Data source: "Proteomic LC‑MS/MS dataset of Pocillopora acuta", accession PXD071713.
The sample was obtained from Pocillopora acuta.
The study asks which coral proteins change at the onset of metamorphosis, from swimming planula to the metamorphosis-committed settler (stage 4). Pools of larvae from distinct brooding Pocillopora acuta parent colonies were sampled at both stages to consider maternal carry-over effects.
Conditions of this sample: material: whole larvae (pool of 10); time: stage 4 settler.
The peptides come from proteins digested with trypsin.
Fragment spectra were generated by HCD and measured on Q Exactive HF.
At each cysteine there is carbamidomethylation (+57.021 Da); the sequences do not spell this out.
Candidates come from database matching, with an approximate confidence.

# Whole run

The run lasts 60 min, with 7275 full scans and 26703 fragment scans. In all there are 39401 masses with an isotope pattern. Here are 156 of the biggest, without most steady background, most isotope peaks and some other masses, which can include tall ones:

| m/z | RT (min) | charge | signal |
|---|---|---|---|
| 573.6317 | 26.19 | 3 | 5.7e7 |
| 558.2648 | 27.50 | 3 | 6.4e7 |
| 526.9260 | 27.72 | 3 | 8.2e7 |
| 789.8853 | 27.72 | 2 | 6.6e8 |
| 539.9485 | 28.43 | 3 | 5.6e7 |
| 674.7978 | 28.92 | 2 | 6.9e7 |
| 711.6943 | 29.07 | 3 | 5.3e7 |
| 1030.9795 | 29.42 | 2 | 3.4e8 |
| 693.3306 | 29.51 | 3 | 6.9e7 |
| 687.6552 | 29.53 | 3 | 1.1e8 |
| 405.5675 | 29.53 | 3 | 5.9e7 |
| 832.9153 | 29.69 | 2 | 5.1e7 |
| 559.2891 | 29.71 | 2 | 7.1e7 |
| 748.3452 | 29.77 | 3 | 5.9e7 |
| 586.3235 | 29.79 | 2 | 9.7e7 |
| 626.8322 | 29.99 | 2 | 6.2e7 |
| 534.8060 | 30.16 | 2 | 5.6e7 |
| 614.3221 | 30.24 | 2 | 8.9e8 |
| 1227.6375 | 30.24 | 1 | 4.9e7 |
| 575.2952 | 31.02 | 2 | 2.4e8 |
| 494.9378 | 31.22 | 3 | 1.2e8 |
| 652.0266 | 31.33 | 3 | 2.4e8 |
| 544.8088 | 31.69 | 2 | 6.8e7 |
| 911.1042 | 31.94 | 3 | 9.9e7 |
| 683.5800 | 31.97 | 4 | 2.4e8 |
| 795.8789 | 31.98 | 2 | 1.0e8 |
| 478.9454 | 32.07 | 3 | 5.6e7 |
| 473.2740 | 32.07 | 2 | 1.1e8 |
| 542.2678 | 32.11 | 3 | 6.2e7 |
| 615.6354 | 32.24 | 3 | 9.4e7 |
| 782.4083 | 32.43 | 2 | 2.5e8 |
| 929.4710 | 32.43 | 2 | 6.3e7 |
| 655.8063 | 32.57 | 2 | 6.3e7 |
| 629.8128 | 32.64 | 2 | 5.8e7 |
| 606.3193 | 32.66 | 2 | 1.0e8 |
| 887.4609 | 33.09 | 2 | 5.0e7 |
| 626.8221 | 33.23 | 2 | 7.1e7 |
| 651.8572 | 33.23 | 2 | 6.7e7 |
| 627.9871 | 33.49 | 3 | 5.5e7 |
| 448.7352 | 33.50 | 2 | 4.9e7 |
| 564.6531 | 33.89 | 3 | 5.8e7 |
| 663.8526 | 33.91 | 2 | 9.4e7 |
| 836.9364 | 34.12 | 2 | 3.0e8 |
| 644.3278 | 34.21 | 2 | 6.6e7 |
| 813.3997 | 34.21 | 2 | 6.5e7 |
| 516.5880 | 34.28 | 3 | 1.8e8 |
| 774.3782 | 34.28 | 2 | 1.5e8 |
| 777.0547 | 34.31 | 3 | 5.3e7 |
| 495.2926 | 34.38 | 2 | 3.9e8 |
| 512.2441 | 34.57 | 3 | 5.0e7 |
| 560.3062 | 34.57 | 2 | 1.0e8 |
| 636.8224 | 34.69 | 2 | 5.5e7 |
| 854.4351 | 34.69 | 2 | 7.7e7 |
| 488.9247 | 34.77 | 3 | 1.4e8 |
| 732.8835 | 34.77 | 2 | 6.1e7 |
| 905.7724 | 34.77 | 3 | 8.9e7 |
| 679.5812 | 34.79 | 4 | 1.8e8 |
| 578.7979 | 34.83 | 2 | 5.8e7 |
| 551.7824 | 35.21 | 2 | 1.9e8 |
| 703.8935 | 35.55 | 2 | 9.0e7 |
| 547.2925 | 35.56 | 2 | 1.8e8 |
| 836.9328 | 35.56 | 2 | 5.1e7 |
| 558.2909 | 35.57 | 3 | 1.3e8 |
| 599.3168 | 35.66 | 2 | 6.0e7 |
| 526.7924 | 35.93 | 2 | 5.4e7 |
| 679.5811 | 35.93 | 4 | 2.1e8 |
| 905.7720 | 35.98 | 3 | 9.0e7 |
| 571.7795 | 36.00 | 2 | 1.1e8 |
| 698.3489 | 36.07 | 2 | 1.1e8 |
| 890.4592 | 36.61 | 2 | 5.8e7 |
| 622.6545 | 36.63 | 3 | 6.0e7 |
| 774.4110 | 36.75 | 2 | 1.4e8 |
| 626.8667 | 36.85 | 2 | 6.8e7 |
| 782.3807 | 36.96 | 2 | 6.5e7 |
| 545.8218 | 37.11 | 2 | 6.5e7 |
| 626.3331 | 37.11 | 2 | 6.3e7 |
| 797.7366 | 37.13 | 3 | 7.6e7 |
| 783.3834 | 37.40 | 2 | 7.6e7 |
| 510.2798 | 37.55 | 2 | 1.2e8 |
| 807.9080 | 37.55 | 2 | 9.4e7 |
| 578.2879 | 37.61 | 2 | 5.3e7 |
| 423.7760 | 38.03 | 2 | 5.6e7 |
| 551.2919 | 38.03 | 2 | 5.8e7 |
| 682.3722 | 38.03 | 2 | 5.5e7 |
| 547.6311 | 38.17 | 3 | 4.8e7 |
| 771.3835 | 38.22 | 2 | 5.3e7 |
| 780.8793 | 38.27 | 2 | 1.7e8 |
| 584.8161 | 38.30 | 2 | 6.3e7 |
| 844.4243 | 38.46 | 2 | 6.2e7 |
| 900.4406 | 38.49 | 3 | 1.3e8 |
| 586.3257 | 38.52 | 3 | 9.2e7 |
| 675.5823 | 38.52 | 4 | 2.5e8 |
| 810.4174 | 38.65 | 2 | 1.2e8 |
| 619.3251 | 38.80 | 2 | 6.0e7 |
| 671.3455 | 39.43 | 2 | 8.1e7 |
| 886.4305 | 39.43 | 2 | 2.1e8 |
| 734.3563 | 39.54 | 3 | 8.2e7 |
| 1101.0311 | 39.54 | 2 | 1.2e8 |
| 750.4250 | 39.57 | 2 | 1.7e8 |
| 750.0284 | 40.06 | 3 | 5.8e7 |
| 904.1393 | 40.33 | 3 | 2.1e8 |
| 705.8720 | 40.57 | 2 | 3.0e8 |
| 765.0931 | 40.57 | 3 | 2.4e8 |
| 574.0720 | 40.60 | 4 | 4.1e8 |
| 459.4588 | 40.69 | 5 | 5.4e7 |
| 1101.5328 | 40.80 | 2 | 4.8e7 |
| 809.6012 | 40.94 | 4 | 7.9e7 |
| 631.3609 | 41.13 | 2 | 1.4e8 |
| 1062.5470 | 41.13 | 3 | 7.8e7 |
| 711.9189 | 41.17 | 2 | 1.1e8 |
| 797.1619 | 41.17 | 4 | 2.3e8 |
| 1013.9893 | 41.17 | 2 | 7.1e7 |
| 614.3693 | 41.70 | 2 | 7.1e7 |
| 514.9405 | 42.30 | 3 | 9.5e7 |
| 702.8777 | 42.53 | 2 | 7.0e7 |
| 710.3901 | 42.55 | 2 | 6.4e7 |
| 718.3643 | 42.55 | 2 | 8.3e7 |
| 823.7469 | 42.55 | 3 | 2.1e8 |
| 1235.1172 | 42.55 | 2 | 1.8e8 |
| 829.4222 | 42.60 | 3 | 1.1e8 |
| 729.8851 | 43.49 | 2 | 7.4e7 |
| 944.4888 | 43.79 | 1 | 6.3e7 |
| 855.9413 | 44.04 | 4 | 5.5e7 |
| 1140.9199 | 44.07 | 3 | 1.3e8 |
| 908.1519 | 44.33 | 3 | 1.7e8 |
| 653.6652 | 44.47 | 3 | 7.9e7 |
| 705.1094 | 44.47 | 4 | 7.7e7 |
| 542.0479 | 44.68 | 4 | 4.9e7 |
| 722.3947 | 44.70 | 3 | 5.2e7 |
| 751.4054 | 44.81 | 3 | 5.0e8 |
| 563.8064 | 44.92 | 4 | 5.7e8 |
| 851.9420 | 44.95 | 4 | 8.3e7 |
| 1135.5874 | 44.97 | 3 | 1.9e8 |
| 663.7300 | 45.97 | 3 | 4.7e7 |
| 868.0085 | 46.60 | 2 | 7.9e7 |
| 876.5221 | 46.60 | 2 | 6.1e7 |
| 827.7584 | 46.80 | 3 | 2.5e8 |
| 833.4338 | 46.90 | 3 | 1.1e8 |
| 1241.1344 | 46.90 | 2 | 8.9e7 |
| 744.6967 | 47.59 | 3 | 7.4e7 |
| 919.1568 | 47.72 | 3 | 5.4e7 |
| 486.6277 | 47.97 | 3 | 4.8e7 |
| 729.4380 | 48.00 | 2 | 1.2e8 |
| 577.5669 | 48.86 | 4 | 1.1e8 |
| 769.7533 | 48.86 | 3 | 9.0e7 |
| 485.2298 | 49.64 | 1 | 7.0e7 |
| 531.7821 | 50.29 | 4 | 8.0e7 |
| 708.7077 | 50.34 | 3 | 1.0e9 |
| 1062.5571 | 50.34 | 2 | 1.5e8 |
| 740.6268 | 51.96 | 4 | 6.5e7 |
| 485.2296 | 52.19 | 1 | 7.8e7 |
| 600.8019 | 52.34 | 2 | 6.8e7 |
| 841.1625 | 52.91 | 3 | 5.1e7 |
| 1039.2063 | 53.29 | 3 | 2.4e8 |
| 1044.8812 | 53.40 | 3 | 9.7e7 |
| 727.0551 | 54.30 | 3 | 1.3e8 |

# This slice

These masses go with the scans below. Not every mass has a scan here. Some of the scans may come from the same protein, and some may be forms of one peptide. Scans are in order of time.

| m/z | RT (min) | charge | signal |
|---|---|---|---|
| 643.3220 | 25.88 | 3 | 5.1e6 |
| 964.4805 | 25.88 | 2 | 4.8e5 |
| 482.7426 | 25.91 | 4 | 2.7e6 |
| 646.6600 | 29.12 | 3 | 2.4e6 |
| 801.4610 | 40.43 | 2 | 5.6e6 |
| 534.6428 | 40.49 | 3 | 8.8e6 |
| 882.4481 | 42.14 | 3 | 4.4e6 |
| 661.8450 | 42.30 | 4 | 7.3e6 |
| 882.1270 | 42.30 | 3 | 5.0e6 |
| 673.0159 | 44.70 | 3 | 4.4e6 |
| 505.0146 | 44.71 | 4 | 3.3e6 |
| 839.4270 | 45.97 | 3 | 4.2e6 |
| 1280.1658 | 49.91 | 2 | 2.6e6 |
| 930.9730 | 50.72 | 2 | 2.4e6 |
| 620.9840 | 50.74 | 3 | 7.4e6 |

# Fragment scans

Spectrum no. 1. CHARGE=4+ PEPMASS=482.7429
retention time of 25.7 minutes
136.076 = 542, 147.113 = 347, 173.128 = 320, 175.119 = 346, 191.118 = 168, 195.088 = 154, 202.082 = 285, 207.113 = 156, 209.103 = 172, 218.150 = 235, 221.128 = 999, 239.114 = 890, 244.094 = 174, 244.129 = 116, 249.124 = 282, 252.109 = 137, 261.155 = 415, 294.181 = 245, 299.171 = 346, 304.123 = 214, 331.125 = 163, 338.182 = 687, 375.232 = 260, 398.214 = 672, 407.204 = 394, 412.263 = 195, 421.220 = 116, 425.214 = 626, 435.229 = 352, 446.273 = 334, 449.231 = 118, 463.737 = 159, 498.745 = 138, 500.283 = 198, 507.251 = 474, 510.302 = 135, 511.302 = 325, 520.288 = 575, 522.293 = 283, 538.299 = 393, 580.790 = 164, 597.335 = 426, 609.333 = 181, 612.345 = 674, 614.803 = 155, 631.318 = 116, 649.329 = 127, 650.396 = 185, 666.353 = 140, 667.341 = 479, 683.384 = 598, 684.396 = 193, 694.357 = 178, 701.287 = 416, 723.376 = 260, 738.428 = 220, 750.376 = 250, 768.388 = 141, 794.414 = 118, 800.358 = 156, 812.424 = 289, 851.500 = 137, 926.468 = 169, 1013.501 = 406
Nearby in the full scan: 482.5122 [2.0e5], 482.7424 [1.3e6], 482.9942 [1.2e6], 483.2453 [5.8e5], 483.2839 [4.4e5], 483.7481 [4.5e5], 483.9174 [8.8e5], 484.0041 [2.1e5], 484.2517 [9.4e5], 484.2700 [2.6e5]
Call: THVSLETFSNEATLHNK
Reliability: 99%
Ion assignments: [(221.128, "int. TF-CO"), (239.114, "b2"), (338.182, "b3"), (612.345, "y5"), (398.214, "y3"), (425.214, "b4"), (683.384, "y6"), (520.288, "b5-H2O"), (667.341, "b6"), (507.251, "y9++"), (261.155, "y2"), (1013.501, "y9"), (407.204, "b4-H2O"), (538.299, "b5"), (147.113, "y1"), (511.302, "y4"), (812.424, "y7"), (202.082, "int. SN"), (249.124, "int. TF"), (750.376, "b7-H2O"), (244.094, "int. NE"), (926.468, "y8"), (580.790, "y10++"), (331.125, "int. SNE"), (463.737, "y8++"), (768.388, "b7"), (666.353, "y6-NH3"), (498.745, "y9-NH3++"), (252.109, "int. HN"), (510.302, "a5"), (649.329, "b6-H2O"), (449.231, "b8-H2O++"), (794.414, "y7-H2O"), (244.129, "y2-NH3"), (631.318, "y11++")]

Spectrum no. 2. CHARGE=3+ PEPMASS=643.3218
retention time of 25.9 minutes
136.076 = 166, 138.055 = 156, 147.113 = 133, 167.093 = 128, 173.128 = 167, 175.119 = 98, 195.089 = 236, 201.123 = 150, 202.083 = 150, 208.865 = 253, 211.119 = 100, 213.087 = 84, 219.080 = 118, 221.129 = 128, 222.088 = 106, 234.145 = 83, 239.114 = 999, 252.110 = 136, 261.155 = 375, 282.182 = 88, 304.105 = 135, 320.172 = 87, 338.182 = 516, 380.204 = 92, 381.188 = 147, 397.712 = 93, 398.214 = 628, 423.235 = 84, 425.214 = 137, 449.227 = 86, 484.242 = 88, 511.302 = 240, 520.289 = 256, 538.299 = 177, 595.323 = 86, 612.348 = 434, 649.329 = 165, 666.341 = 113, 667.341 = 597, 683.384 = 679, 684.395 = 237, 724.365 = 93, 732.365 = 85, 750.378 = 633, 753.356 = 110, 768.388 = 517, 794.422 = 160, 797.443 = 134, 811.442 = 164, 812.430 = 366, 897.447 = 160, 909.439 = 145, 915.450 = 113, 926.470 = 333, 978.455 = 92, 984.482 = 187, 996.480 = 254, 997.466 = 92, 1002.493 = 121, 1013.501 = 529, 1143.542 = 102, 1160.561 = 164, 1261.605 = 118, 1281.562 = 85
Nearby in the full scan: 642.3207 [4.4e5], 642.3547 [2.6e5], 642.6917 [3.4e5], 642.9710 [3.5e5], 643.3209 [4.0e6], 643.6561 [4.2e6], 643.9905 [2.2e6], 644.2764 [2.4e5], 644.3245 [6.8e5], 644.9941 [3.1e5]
The same neutral mass as scan 1, at another charge and at about the same time. Recurring here: scan 1's y2, y3, y4, y5, y6, y7, y8 and y9.
Call: THVSLETFSNEATLHNK
Reliability: 99%
Ion assignments: [(239.114, "b2"), (683.384, "y6"), (750.378, "b7-H2O"), (398.214, "y3"), (667.341, "b6"), (1013.501, "y9"), (768.388, "b7"), (338.182, "b3"), (612.348, "y5"), (261.155, "y2"), (812.430, "y7"), (926.470, "y8"), (520.289, "b5-H2O"), (996.480, "y9-NH3"), (511.302, "y4"), (984.482, "b9-H2O"), (538.299, "b5"), (173.128, "int. SL-CO"), (649.329, "b6-H2O"), (1160.561, "y10"), (794.422, "y7-H2O"), (897.447, "b8-H2O"), (201.123, "int. SL"), (202.083, "int. SN"), (381.188, "y3-NH3"), (909.439, "y8-NH3"), (425.214, "b4"), (252.110, "int. HN"), (147.113, "y1"), (1002.493, "b9"), (1261.605, "y11"), (915.450, "b8"), (1143.542, "y10-NH3"), (211.119, "a2"), (397.712, "y7-H2O++"), (380.204, "y3-H2O"), (320.172, "b3-H2O"), (449.227, "b8-H2O++"), (595.323, "y5-NH3"), (423.235, "int. ATLH")]

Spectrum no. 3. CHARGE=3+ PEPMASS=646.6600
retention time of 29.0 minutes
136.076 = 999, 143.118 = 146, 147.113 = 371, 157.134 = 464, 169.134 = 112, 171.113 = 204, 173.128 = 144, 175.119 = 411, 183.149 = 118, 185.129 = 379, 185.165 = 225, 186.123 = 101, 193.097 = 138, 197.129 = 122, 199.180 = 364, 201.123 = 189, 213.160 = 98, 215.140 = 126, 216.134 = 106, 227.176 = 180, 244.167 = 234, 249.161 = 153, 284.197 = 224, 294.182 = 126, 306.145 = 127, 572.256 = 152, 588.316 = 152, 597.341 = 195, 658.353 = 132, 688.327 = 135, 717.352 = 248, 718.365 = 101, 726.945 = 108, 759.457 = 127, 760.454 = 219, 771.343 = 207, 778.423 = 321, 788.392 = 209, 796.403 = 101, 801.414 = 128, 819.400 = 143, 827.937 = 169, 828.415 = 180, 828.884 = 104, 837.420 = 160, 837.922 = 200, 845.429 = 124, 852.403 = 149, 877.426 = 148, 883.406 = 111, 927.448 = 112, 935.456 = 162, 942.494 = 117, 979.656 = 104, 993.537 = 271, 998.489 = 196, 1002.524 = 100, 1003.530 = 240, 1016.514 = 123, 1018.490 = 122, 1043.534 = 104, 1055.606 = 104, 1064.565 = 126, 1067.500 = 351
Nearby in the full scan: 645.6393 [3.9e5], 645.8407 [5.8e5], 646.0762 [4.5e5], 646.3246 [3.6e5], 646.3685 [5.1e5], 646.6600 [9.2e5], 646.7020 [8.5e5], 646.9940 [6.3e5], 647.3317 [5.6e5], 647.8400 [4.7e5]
Call: ALVLSKDEM[Oxidation]FAEENGLR
Reliability: 99%
Ion assignments: [(157.134, "a2"), (175.119, "y1"), (185.129, "b2"), (717.352, "y6"), (284.197, "b3"), (788.392, "y7"), (771.343, "y13++"), (935.456, "y8"), (588.316, "y5"), (877.426, "y15++"), (845.429, "y15-CH4SO++"), (1018.490, "y9-CH4SO")]

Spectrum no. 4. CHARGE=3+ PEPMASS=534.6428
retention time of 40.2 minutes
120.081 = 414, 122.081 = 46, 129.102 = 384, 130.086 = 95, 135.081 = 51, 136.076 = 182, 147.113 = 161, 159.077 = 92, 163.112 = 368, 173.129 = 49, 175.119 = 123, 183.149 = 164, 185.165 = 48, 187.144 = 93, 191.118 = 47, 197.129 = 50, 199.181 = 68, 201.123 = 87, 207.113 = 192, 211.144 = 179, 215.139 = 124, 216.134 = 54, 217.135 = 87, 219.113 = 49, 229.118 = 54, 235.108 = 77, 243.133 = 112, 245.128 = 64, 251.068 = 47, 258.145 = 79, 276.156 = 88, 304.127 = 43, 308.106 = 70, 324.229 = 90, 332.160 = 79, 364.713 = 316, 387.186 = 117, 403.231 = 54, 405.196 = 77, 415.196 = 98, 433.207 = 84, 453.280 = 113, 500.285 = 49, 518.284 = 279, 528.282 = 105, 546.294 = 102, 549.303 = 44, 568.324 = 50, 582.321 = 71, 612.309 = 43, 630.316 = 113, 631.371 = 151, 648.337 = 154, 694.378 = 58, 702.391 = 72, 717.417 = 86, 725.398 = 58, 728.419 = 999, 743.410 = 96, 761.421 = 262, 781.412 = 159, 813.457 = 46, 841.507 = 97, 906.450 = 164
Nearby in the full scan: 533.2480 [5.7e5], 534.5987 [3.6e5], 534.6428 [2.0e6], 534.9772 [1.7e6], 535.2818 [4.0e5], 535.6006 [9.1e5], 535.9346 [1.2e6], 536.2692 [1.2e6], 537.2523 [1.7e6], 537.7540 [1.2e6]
Call: SKPFSTIIPLLEEK
Reliability: 99%
Ion assignments: [(728.419, "y6"), (120.081, "immonium F"), (129.102, "y1-H2O"), (364.713, "y6++"), (518.284, "y4"), (761.421, "b7"), (207.113, "int. FS-CO"), (211.144, "int. IP"), (183.149, "int. IP-CO"), (147.113, "y1"), (648.337, "b6"), (631.371, "y5"), (215.139, "int. TI"), (387.186, "y3-H2O"), (630.316, "b6-H2O"), (243.133, "int. LE"), (546.294, "int. PFSTI"), (841.507, "y7"), (743.410, "b7-H2O"), (130.086, "y1-NH3"), (187.144, "int. TI-CO"), (324.229, "int. IIP"), (276.156, "y2"), (217.135, "int. PF-CO"), (433.207, "int. PFST"), (332.160, "int. PFS"), (258.145, "y2-H2O"), (235.108, "int. FS"), (405.196, "y3"), (245.128, "int. PF"), (216.134, "b2"), (197.129, "int. TI-H2O")]

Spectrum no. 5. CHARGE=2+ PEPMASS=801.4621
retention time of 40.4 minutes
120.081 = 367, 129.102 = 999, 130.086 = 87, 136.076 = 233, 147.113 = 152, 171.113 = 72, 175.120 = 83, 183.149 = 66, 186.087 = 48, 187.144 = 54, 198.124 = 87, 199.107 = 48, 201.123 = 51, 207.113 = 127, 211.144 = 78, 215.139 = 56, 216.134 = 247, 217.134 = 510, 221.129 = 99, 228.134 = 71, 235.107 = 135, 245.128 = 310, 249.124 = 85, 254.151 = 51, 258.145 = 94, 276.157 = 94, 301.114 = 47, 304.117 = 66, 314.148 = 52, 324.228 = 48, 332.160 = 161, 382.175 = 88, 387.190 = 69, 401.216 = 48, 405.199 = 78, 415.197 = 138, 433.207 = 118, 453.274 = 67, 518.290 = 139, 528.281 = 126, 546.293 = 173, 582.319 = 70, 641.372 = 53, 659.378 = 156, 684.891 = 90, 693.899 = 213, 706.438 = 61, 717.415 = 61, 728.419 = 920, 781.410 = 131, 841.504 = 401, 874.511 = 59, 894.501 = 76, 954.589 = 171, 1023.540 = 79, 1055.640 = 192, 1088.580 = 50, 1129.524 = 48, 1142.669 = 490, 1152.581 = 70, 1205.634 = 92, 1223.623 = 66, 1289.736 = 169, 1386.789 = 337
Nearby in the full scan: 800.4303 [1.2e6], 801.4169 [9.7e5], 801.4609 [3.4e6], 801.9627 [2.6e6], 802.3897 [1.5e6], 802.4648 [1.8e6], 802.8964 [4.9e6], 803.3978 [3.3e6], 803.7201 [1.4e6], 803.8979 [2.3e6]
The same neutral mass as scan 4, at another charge and at about the same time. Recurring here: that scan's b2, y1, y2, y3, y6 and y7.
Call: SKPFSTIIPLLEEK
Reliability: 99%
Ion assignments: [(129.102, "y1-H2O"), (728.419, "y6"), (217.134, "int. PF-CO"), (1142.669, "y10"), (841.504, "y7"), (120.081, "immonium F"), (1386.789, "y12"), (245.128, "int. PF"), (216.134, "b2"), (693.899, "y12++"), (1055.640, "y9"), (546.293, "int. PFSTI"), (954.589, "y8"), (1289.736, "y11"), (332.160, "int. PFS"), (659.378, "int. PFSTII"), (147.113, "y1"), (235.107, "int. FS"), (207.113, "int. FS-CO"), (433.207, "int. PFST"), (276.157, "y2"), (258.145, "y2-H2O"), (684.891, "y12-H2O++"), (130.086, "y1-NH3"), (198.124, "b2-H2O"), (211.144, "int. IP"), (405.199, "y3"), (387.190, "y3-H2O"), (453.274, "int. PLLE"), (183.149, "int. IP-CO"), (874.511, "b8"), (215.139, "int. TI"), (187.144, "int. TI-CO"), (314.148, "int. PFS-H2O"), (324.228, "int. IIP"), (199.107, "b2-NH3")]

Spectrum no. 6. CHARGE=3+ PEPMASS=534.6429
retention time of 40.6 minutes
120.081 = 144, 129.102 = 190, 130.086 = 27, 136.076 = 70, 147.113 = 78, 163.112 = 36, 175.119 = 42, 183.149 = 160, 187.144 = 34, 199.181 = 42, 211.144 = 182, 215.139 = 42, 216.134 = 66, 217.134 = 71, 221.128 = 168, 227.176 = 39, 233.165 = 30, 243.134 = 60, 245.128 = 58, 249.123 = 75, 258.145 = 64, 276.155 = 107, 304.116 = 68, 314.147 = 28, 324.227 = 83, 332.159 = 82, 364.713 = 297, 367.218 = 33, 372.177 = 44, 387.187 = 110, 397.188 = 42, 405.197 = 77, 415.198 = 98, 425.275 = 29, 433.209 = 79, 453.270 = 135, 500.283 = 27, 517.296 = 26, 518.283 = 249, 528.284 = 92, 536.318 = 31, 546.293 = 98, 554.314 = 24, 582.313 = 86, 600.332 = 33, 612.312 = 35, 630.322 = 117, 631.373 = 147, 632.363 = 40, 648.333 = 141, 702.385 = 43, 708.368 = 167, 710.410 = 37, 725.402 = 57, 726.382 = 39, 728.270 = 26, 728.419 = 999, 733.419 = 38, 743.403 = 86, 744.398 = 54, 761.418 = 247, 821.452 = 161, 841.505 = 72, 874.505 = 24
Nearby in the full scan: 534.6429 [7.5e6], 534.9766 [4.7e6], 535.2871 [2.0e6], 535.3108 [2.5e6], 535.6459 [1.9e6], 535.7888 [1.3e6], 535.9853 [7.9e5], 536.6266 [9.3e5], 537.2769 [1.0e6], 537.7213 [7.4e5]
The same precursor as scan 4 and at about the same time. The peaks in common include scan 4's y1, y2, y3, y4, y5, y6, y6++ and y7.
Call: SKPFSTIIPLLEEK
Reliability: 99%
Ion assignments: [(728.419, "y6"), (364.713, "y6++"), (518.283, "y4"), (761.418, "b7"), (129.102, "y1-H2O"), (211.144, "int. IP"), (183.149, "int. IP-CO"), (631.373, "y5"), (120.081, "immonium F"), (648.333, "b6"), (453.270, "int. PLLE"), (630.322, "b6-H2O"), (387.187, "y3-H2O"), (276.155, "y2"), (546.293, "int. PFSTI"), (743.403, "b7-H2O"), (582.313, "int. PLLEE"), (324.227, "int. IIP"), (332.159, "int. PFS"), (433.209, "int. PFST"), (147.113, "y1"), (405.197, "y3"), (841.505, "y7"), (217.134, "int. PF-CO"), (216.134, "b2"), (258.145, "y2-H2O"), (243.134, "int. LE"), (245.128, "int. PF"), (744.398, "b7-NH3"), (372.177, "int. LEE"), (215.139, "int. TI"), (199.181, "int. II-CO"), (227.176, "int. II"), (733.419, "a7"), (710.410, "y6-H2O"), (187.144, "int. TI-CO"), (425.275, "int. TIIP"), (130.086, "y1-NH3"), (874.505, "b8")]

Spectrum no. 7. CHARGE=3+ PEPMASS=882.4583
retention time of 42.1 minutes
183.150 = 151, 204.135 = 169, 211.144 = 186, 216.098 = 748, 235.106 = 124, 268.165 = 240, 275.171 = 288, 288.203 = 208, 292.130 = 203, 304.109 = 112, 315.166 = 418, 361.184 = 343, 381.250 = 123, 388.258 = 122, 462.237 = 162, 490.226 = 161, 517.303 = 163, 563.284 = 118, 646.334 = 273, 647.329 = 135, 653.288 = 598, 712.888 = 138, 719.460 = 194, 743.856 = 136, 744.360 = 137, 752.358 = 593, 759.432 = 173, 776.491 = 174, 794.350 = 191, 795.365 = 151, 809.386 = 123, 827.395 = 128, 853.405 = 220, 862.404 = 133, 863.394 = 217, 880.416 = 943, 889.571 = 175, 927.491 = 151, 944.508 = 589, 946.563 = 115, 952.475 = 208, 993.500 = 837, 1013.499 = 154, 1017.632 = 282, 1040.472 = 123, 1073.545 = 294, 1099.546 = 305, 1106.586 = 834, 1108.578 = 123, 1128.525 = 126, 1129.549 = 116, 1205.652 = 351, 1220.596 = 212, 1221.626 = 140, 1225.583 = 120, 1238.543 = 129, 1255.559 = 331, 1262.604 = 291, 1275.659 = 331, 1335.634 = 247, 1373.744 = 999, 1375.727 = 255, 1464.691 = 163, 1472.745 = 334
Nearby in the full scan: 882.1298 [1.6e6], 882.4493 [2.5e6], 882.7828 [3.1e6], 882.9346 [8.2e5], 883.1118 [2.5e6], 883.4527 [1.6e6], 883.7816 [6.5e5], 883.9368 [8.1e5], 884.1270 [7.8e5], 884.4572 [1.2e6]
Call: KVHIAAVGIGAYEDFEGQLEEIAGK via the M+1 peak
Reliability: 99%
Ion assignments: [(944.508, "y9"), (315.166, "y6-NH3++"), (1073.545, "y10"), (275.171, "y3"), (1017.632, "b11"), (646.334, "y6"), (1335.634, "y12"), (1220.596, "y11"), (292.130, "int. GAY"), (719.460, "b7"), (211.144, "b2-NH3"), (889.571, "b9"), (776.491, "b8"), (759.432, "y7"), (204.135, "y2"), (1464.691, "y13"), (517.303, "y5"), (927.491, "y9-NH3"), (712.888, "b14++"), (388.258, "y4")]

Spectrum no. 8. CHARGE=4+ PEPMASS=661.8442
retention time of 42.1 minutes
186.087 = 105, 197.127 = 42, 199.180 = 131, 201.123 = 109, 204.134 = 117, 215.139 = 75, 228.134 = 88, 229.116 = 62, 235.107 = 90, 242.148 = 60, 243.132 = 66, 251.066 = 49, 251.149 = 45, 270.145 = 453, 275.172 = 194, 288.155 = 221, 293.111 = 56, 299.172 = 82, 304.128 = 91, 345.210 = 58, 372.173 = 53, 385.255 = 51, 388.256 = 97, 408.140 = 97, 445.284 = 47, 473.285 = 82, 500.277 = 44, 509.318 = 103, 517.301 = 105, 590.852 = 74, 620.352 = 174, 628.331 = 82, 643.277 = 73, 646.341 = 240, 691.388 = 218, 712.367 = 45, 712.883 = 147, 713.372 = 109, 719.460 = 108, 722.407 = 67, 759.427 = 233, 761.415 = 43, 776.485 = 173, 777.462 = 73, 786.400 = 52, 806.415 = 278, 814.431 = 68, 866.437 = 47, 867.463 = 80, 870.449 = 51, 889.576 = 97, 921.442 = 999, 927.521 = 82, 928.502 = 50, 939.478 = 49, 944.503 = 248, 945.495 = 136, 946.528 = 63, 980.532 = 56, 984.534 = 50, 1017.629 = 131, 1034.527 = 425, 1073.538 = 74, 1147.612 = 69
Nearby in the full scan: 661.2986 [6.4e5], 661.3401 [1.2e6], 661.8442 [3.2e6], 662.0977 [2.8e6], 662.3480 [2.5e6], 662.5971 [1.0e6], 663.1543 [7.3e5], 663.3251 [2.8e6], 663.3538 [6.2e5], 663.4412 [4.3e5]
Call: KVHIAAVGIGAYEDFEGQLEEIAGK
Reliability: 99%
Ion assignments: [(806.415, "y23+++"), (944.503, "y9"), (646.341, "y6"), (759.427, "y7"), (275.172, "y3"), (776.485, "b8"), (712.883, "b14++"), (1017.629, "b11"), (204.134, "y2"), (719.460, "b7"), (517.301, "y5"), (509.318, "b11++"), (408.140, "int. YED"), (889.576, "b9"), (388.256, "y4"), (228.134, "int. AVG"), (299.172, "int. GQL"), (628.331, "y6-H2O"), (590.852, "b12++"), (1073.538, "y10"), (814.431, "b23+++"), (786.400, "b15++"), (870.449, "y8-NH3"), (445.284, "b9++"), (500.277, "y5-NH3")]

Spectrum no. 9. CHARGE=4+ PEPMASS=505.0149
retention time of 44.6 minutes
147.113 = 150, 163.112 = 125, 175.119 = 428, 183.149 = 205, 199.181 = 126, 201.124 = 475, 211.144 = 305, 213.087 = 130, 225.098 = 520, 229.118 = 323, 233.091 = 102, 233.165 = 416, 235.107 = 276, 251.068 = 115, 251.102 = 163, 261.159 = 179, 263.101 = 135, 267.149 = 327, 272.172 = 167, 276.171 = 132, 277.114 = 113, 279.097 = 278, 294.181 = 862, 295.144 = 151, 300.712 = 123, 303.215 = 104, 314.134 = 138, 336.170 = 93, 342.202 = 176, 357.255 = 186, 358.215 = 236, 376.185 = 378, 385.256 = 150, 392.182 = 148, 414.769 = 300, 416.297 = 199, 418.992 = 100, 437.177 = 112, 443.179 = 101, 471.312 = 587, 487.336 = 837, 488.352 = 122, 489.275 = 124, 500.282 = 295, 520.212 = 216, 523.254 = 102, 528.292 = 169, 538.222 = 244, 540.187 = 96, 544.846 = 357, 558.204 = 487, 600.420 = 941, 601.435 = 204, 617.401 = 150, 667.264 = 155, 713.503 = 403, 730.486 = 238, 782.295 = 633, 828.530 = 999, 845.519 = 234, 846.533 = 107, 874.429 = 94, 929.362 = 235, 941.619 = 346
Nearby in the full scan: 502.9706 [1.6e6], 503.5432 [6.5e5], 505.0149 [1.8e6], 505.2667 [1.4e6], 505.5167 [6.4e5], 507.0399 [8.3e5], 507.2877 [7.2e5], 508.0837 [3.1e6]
Call: SHPDTEDFFLDIIALKR
Reliability: 99%
Ion assignments: [(828.530, "y7"), (600.420, "y5"), (487.336, "y4"), (782.295, "b7"), (471.312, "y8++"), (225.098, "b2"), (558.204, "int. PDTED"), (201.124, "int. LD-CO"), (175.119, "y1"), (233.165, "int. FL-CO"), (713.503, "y6"), (376.185, "int. FLD"), (544.846, "y9++"), (941.619, "y8"), (267.149, "int. FF-CO"), (229.118, "int. LD"), (414.769, "y7++"), (235.107, "int. DF-CO"), (538.222, "b5"), (929.362, "b8"), (520.212, "b5-H2O"), (416.297, "y3"), (357.255, "y6++"), (261.159, "int. FL"), (342.202, "int. LDI"), (667.264, "b6"), (295.144, "int. FF"), (314.134, "int. PDT"), (263.101, "int. DF"), (213.087, "int. PD"), (300.712, "y5++"), (437.177, "b4"), (303.215, "y2"), (523.254, "int. DFFL"), (443.179, "int. PDTE")]

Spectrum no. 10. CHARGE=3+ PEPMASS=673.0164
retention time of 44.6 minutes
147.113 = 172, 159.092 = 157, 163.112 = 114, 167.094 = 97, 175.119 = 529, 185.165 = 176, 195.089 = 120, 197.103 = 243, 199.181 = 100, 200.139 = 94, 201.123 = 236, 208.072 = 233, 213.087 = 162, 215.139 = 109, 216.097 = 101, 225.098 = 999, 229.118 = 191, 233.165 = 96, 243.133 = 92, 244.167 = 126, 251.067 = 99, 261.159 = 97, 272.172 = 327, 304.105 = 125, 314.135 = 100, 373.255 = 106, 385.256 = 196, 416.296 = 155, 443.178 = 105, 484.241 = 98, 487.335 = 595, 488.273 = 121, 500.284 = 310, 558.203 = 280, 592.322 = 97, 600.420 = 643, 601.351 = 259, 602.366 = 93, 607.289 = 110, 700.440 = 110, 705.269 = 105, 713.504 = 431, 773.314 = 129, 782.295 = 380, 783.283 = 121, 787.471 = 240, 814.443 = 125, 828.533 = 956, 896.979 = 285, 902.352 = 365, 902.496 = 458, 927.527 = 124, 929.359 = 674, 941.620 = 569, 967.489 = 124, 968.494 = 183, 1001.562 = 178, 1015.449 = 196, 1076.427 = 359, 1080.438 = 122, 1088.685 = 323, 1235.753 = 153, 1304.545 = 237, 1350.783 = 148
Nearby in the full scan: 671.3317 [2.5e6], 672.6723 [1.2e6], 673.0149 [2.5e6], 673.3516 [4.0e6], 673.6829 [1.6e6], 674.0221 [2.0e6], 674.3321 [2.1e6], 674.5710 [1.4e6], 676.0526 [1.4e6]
Same neutral mass as scan 9, at another charge and at about the same time. Recurring here: that scan's b8, y1, y3, y4, y5, y6, y7 and y8.
Call: SHPDTEDFFLDIIALKR
Reliability: 99%
Ion assignments: [(225.098, "b2"), (828.533, "y7"), (929.359, "b8"), (600.420, "y5"), (487.335, "y4"), (941.620, "y8"), (175.119, "y1"), (713.504, "y6"), (782.295, "b7"), (1076.427, "b9"), (1088.685, "y9"), (896.979, "y15++"), (558.203, "int. PDTED"), (197.103, "a2"), (1304.545, "b11"), (201.123, "int. LD-CO"), (229.118, "int. LD"), (213.087, "int. PD"), (416.296, "y3"), (1235.753, "y10"), (1350.783, "y11"), (705.269, "int. PDTEDF"), (443.178, "int. PDTE"), (314.135, "int. PDT"), (261.159, "int. FL"), (233.165, "int. FL-CO"), (200.139, "y3-NH3++")]

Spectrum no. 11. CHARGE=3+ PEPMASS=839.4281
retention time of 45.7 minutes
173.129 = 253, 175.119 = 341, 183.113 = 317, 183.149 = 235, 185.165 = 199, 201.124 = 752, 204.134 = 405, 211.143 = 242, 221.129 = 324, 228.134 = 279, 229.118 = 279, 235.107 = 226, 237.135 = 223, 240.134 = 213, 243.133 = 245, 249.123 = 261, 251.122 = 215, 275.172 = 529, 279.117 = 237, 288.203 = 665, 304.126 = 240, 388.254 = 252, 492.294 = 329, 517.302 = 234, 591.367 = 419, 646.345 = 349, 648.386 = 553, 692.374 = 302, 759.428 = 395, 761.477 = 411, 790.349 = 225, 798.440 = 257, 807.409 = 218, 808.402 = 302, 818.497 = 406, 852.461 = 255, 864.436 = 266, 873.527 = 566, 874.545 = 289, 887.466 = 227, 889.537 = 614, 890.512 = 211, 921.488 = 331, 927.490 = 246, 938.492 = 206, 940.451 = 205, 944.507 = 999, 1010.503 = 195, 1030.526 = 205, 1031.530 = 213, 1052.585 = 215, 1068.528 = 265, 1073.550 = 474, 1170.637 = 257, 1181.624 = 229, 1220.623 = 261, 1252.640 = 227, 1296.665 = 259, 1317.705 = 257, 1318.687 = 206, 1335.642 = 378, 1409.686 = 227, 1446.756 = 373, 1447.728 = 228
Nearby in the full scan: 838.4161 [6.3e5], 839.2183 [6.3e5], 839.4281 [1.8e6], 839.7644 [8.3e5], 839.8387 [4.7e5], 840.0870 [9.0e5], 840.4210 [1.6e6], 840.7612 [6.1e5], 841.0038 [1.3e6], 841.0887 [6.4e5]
Relative to scan 8, this peptide measures about 128.09 Da lighter. Recurring here: scan 8's y2, y3, y4, y5, y6, y7, y9 and y10. Shifted by that mass: that scan's b7 to 591.367 (b6 here), b8 to 648.386 (b7 here), b9 to 761.477 (b8 here), b11 to 889.537 (b10 here).
Call: VHIAAVGIGAYEDFEGQLEEIAGK
Reliability: 99%
Ion assignments: [(944.507, "y9"), (889.537, "b10"), (648.386, "b7"), (275.172, "y3"), (1073.550, "y10"), (591.367, "b6"), (761.477, "b8"), (818.497, "b9"), (204.134, "y2"), (759.428, "y7"), (1335.642, "y12"), (646.345, "y6"), (492.294, "b5"), (228.134, "int. AVG"), (1220.623, "y11"), (1296.665, "b13"), (388.254, "y4"), (927.490, "y9-NH3"), (243.133, "int. LE"), (517.302, "y5"), (1181.624, "b12"), (887.466, "y8"), (235.107, "int. AY"), (237.135, "b2"), (1052.585, "b11")]

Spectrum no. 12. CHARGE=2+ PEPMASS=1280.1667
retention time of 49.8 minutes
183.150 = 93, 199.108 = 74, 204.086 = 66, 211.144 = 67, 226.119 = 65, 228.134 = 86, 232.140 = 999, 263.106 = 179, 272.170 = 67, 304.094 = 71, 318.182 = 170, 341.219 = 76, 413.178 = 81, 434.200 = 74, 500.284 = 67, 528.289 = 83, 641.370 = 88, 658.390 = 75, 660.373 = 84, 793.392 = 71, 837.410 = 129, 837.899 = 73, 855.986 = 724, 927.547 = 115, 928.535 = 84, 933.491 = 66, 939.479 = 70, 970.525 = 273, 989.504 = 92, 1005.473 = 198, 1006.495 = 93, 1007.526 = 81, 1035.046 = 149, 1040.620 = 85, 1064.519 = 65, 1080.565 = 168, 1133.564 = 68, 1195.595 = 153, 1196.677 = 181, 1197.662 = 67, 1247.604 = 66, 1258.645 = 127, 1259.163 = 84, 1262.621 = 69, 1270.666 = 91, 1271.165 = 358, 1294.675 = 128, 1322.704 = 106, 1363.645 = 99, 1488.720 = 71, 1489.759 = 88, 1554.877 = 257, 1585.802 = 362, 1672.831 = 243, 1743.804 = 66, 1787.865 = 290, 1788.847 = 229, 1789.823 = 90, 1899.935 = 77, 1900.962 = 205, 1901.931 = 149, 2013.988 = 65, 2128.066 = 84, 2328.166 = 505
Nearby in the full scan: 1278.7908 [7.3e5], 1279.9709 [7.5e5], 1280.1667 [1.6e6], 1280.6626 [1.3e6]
Call: LFTEEGGDRPNFPNVLILLSDGR
Reliability: 90%
Ion assignments: [(232.140, "y2"), (855.986, "y15++"), (2328.166, "b21"), (1271.165, "parent-H2O++"), (970.525, "y18++"), (1554.877, "y14"), (1005.473, "b9"), (1196.677, "y11"), (1035.046, "y19++"), (837.410, "b15++"), (1363.645, "b12"), (660.373, "y6"), (1899.935, "b17"), (434.200, "y4"), (933.491, "y17-NH3++")]
Probably mixed in: GFLINLIDSPGHVDFSSEVTAALR [z=2] - b3 318.182, b6 658.390, y10 1080.565, y11 1195.595, y12 1294.675, y15 1585.802, y16 1672.831, y17 1787.865, y20 2128.066

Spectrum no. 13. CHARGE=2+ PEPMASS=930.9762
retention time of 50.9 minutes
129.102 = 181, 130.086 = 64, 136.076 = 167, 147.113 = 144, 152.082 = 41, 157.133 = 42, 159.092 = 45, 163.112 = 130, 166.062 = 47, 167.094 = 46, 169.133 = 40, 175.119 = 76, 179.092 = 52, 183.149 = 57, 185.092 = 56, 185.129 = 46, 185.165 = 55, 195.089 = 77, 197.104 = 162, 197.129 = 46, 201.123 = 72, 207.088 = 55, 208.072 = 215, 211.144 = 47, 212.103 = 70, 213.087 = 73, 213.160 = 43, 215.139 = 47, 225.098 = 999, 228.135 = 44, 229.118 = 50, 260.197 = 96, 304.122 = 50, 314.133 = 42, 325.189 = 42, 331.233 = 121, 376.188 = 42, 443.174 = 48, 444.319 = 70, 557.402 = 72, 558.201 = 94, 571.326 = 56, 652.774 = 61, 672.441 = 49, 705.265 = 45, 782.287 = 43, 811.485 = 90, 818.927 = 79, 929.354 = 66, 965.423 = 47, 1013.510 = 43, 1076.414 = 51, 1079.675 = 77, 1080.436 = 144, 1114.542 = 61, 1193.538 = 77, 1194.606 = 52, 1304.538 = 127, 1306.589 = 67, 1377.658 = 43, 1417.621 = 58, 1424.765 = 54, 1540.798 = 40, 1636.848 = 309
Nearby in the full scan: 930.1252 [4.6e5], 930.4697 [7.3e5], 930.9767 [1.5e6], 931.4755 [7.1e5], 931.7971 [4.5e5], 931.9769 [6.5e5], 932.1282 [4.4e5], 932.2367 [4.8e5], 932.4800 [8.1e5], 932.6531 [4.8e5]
Compared with scan 10, the neutral mass is about 156.09 Da lighter. Recurring here: that scan's b2, b7, b8 and b11. Moved by the same mass, divided by the ion's charge: scan 10's y5 to 444.319 (y4 here), y6 to 557.402 (y5 here), y15++ to 818.927 (y14++ here).
Call: SHPDTEDFFLDIIALK
Reliability: 99%
Ion assignments: [(225.098, "b2"), (1636.848, "y14"), (129.102, "y1-H2O"), (197.104, "a2"), (147.113, "y1"), (1304.538, "b11"), (331.233, "y3"), (260.197, "y2"), (558.201, "int. PDTED"), (818.927, "y14++"), (213.087, "int. PD"), (557.402, "y5"), (201.123, "int. LD-CO"), (444.319, "y4"), (929.354, "b8"), (130.086, "y1-NH3"), (652.774, "b11++"), (1417.621, "b12"), (185.092, "int. PD-CO"), (207.088, "b2-H2O"), (1424.765, "y12"), (229.118, "int. LD"), (443.174, "int. PDTE"), (185.129, "int. IA"), (782.287, "b7"), (376.188, "int. FLD"), (157.133, "int. IA-CO"), (314.133, "int. PDT")]

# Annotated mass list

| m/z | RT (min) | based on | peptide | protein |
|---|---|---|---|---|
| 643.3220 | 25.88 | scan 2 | THVSLETFSNEATLHNK | VWFA domain-containing protein (A0A3M6V1K1) |
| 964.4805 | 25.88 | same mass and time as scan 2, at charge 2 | THVSLETFSNEATLHNK | VWFA domain-containing protein (A0A3M6V1K1) |
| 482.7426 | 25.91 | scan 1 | THVSLETFSNEATLHNK | VWFA domain-containing protein (A0A3M6V1K1) |
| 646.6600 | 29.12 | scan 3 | ALVLSKDEM[Oxidation]FAEENGLR | VWFA domain-containing protein (A0A3M6V1K1) |
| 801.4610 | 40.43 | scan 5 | SKPFSTIIPLLEEK | VWFA domain-containing protein (A0A3M6V1K1) |
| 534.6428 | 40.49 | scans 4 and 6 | SKPFSTIIPLLEEK | VWFA domain-containing protein (A0A3M6V1K1) |
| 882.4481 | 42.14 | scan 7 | KVHIAAVGIGAYEDFEGQLEEIAGK via the M+1 peak | VWFA domain-containing protein (A0A3M6V1K1) |
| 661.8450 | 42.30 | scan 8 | KVHIAAVGIGAYEDFEGQLEEIAGK | VWFA domain-containing protein (A0A3M6V1K1) |
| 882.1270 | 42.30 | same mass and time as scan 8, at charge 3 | KVHIAAVGIGAYEDFEGQLEEIAGK | VWFA domain-containing protein (A0A3M6V1K1) |
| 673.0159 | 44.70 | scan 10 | SHPDTEDFFLDIIALKR | VWFA domain-containing protein (A0A3M6V1K1) |
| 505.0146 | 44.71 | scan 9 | SHPDTEDFFLDIIALKR | VWFA domain-containing protein (A0A3M6V1K1) |
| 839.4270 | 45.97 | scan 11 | VHIAAVGIGAYEDFEGQLEEIAGK | VWFA domain-containing protein (A0A3M6V1K1) |
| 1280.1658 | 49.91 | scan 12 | LFTEEGGDRPNFPNVLILLSDGR | VWFA domain-containing protein (A0A3M6V1K1) |
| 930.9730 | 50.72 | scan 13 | SHPDTEDFFLDIIALK | VWFA domain-containing protein (A0A3M6V1K1) |
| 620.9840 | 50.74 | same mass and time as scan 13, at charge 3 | SHPDTEDFFLDIIALK | VWFA domain-containing protein (A0A3M6V1K1) |

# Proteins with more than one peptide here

- Scans 1, 2, 3, 4, 5, 6, 7, 8, 9, 10, 11, 12 and 13: 8 peptides of VWFA domain-containing protein (pdam_00007340, A0A3M6V1K1, Pocillopora damicornis). These scans cover residues 65-81, 113-129, 144-160, 317-339 and 344-382 of its 488 residues.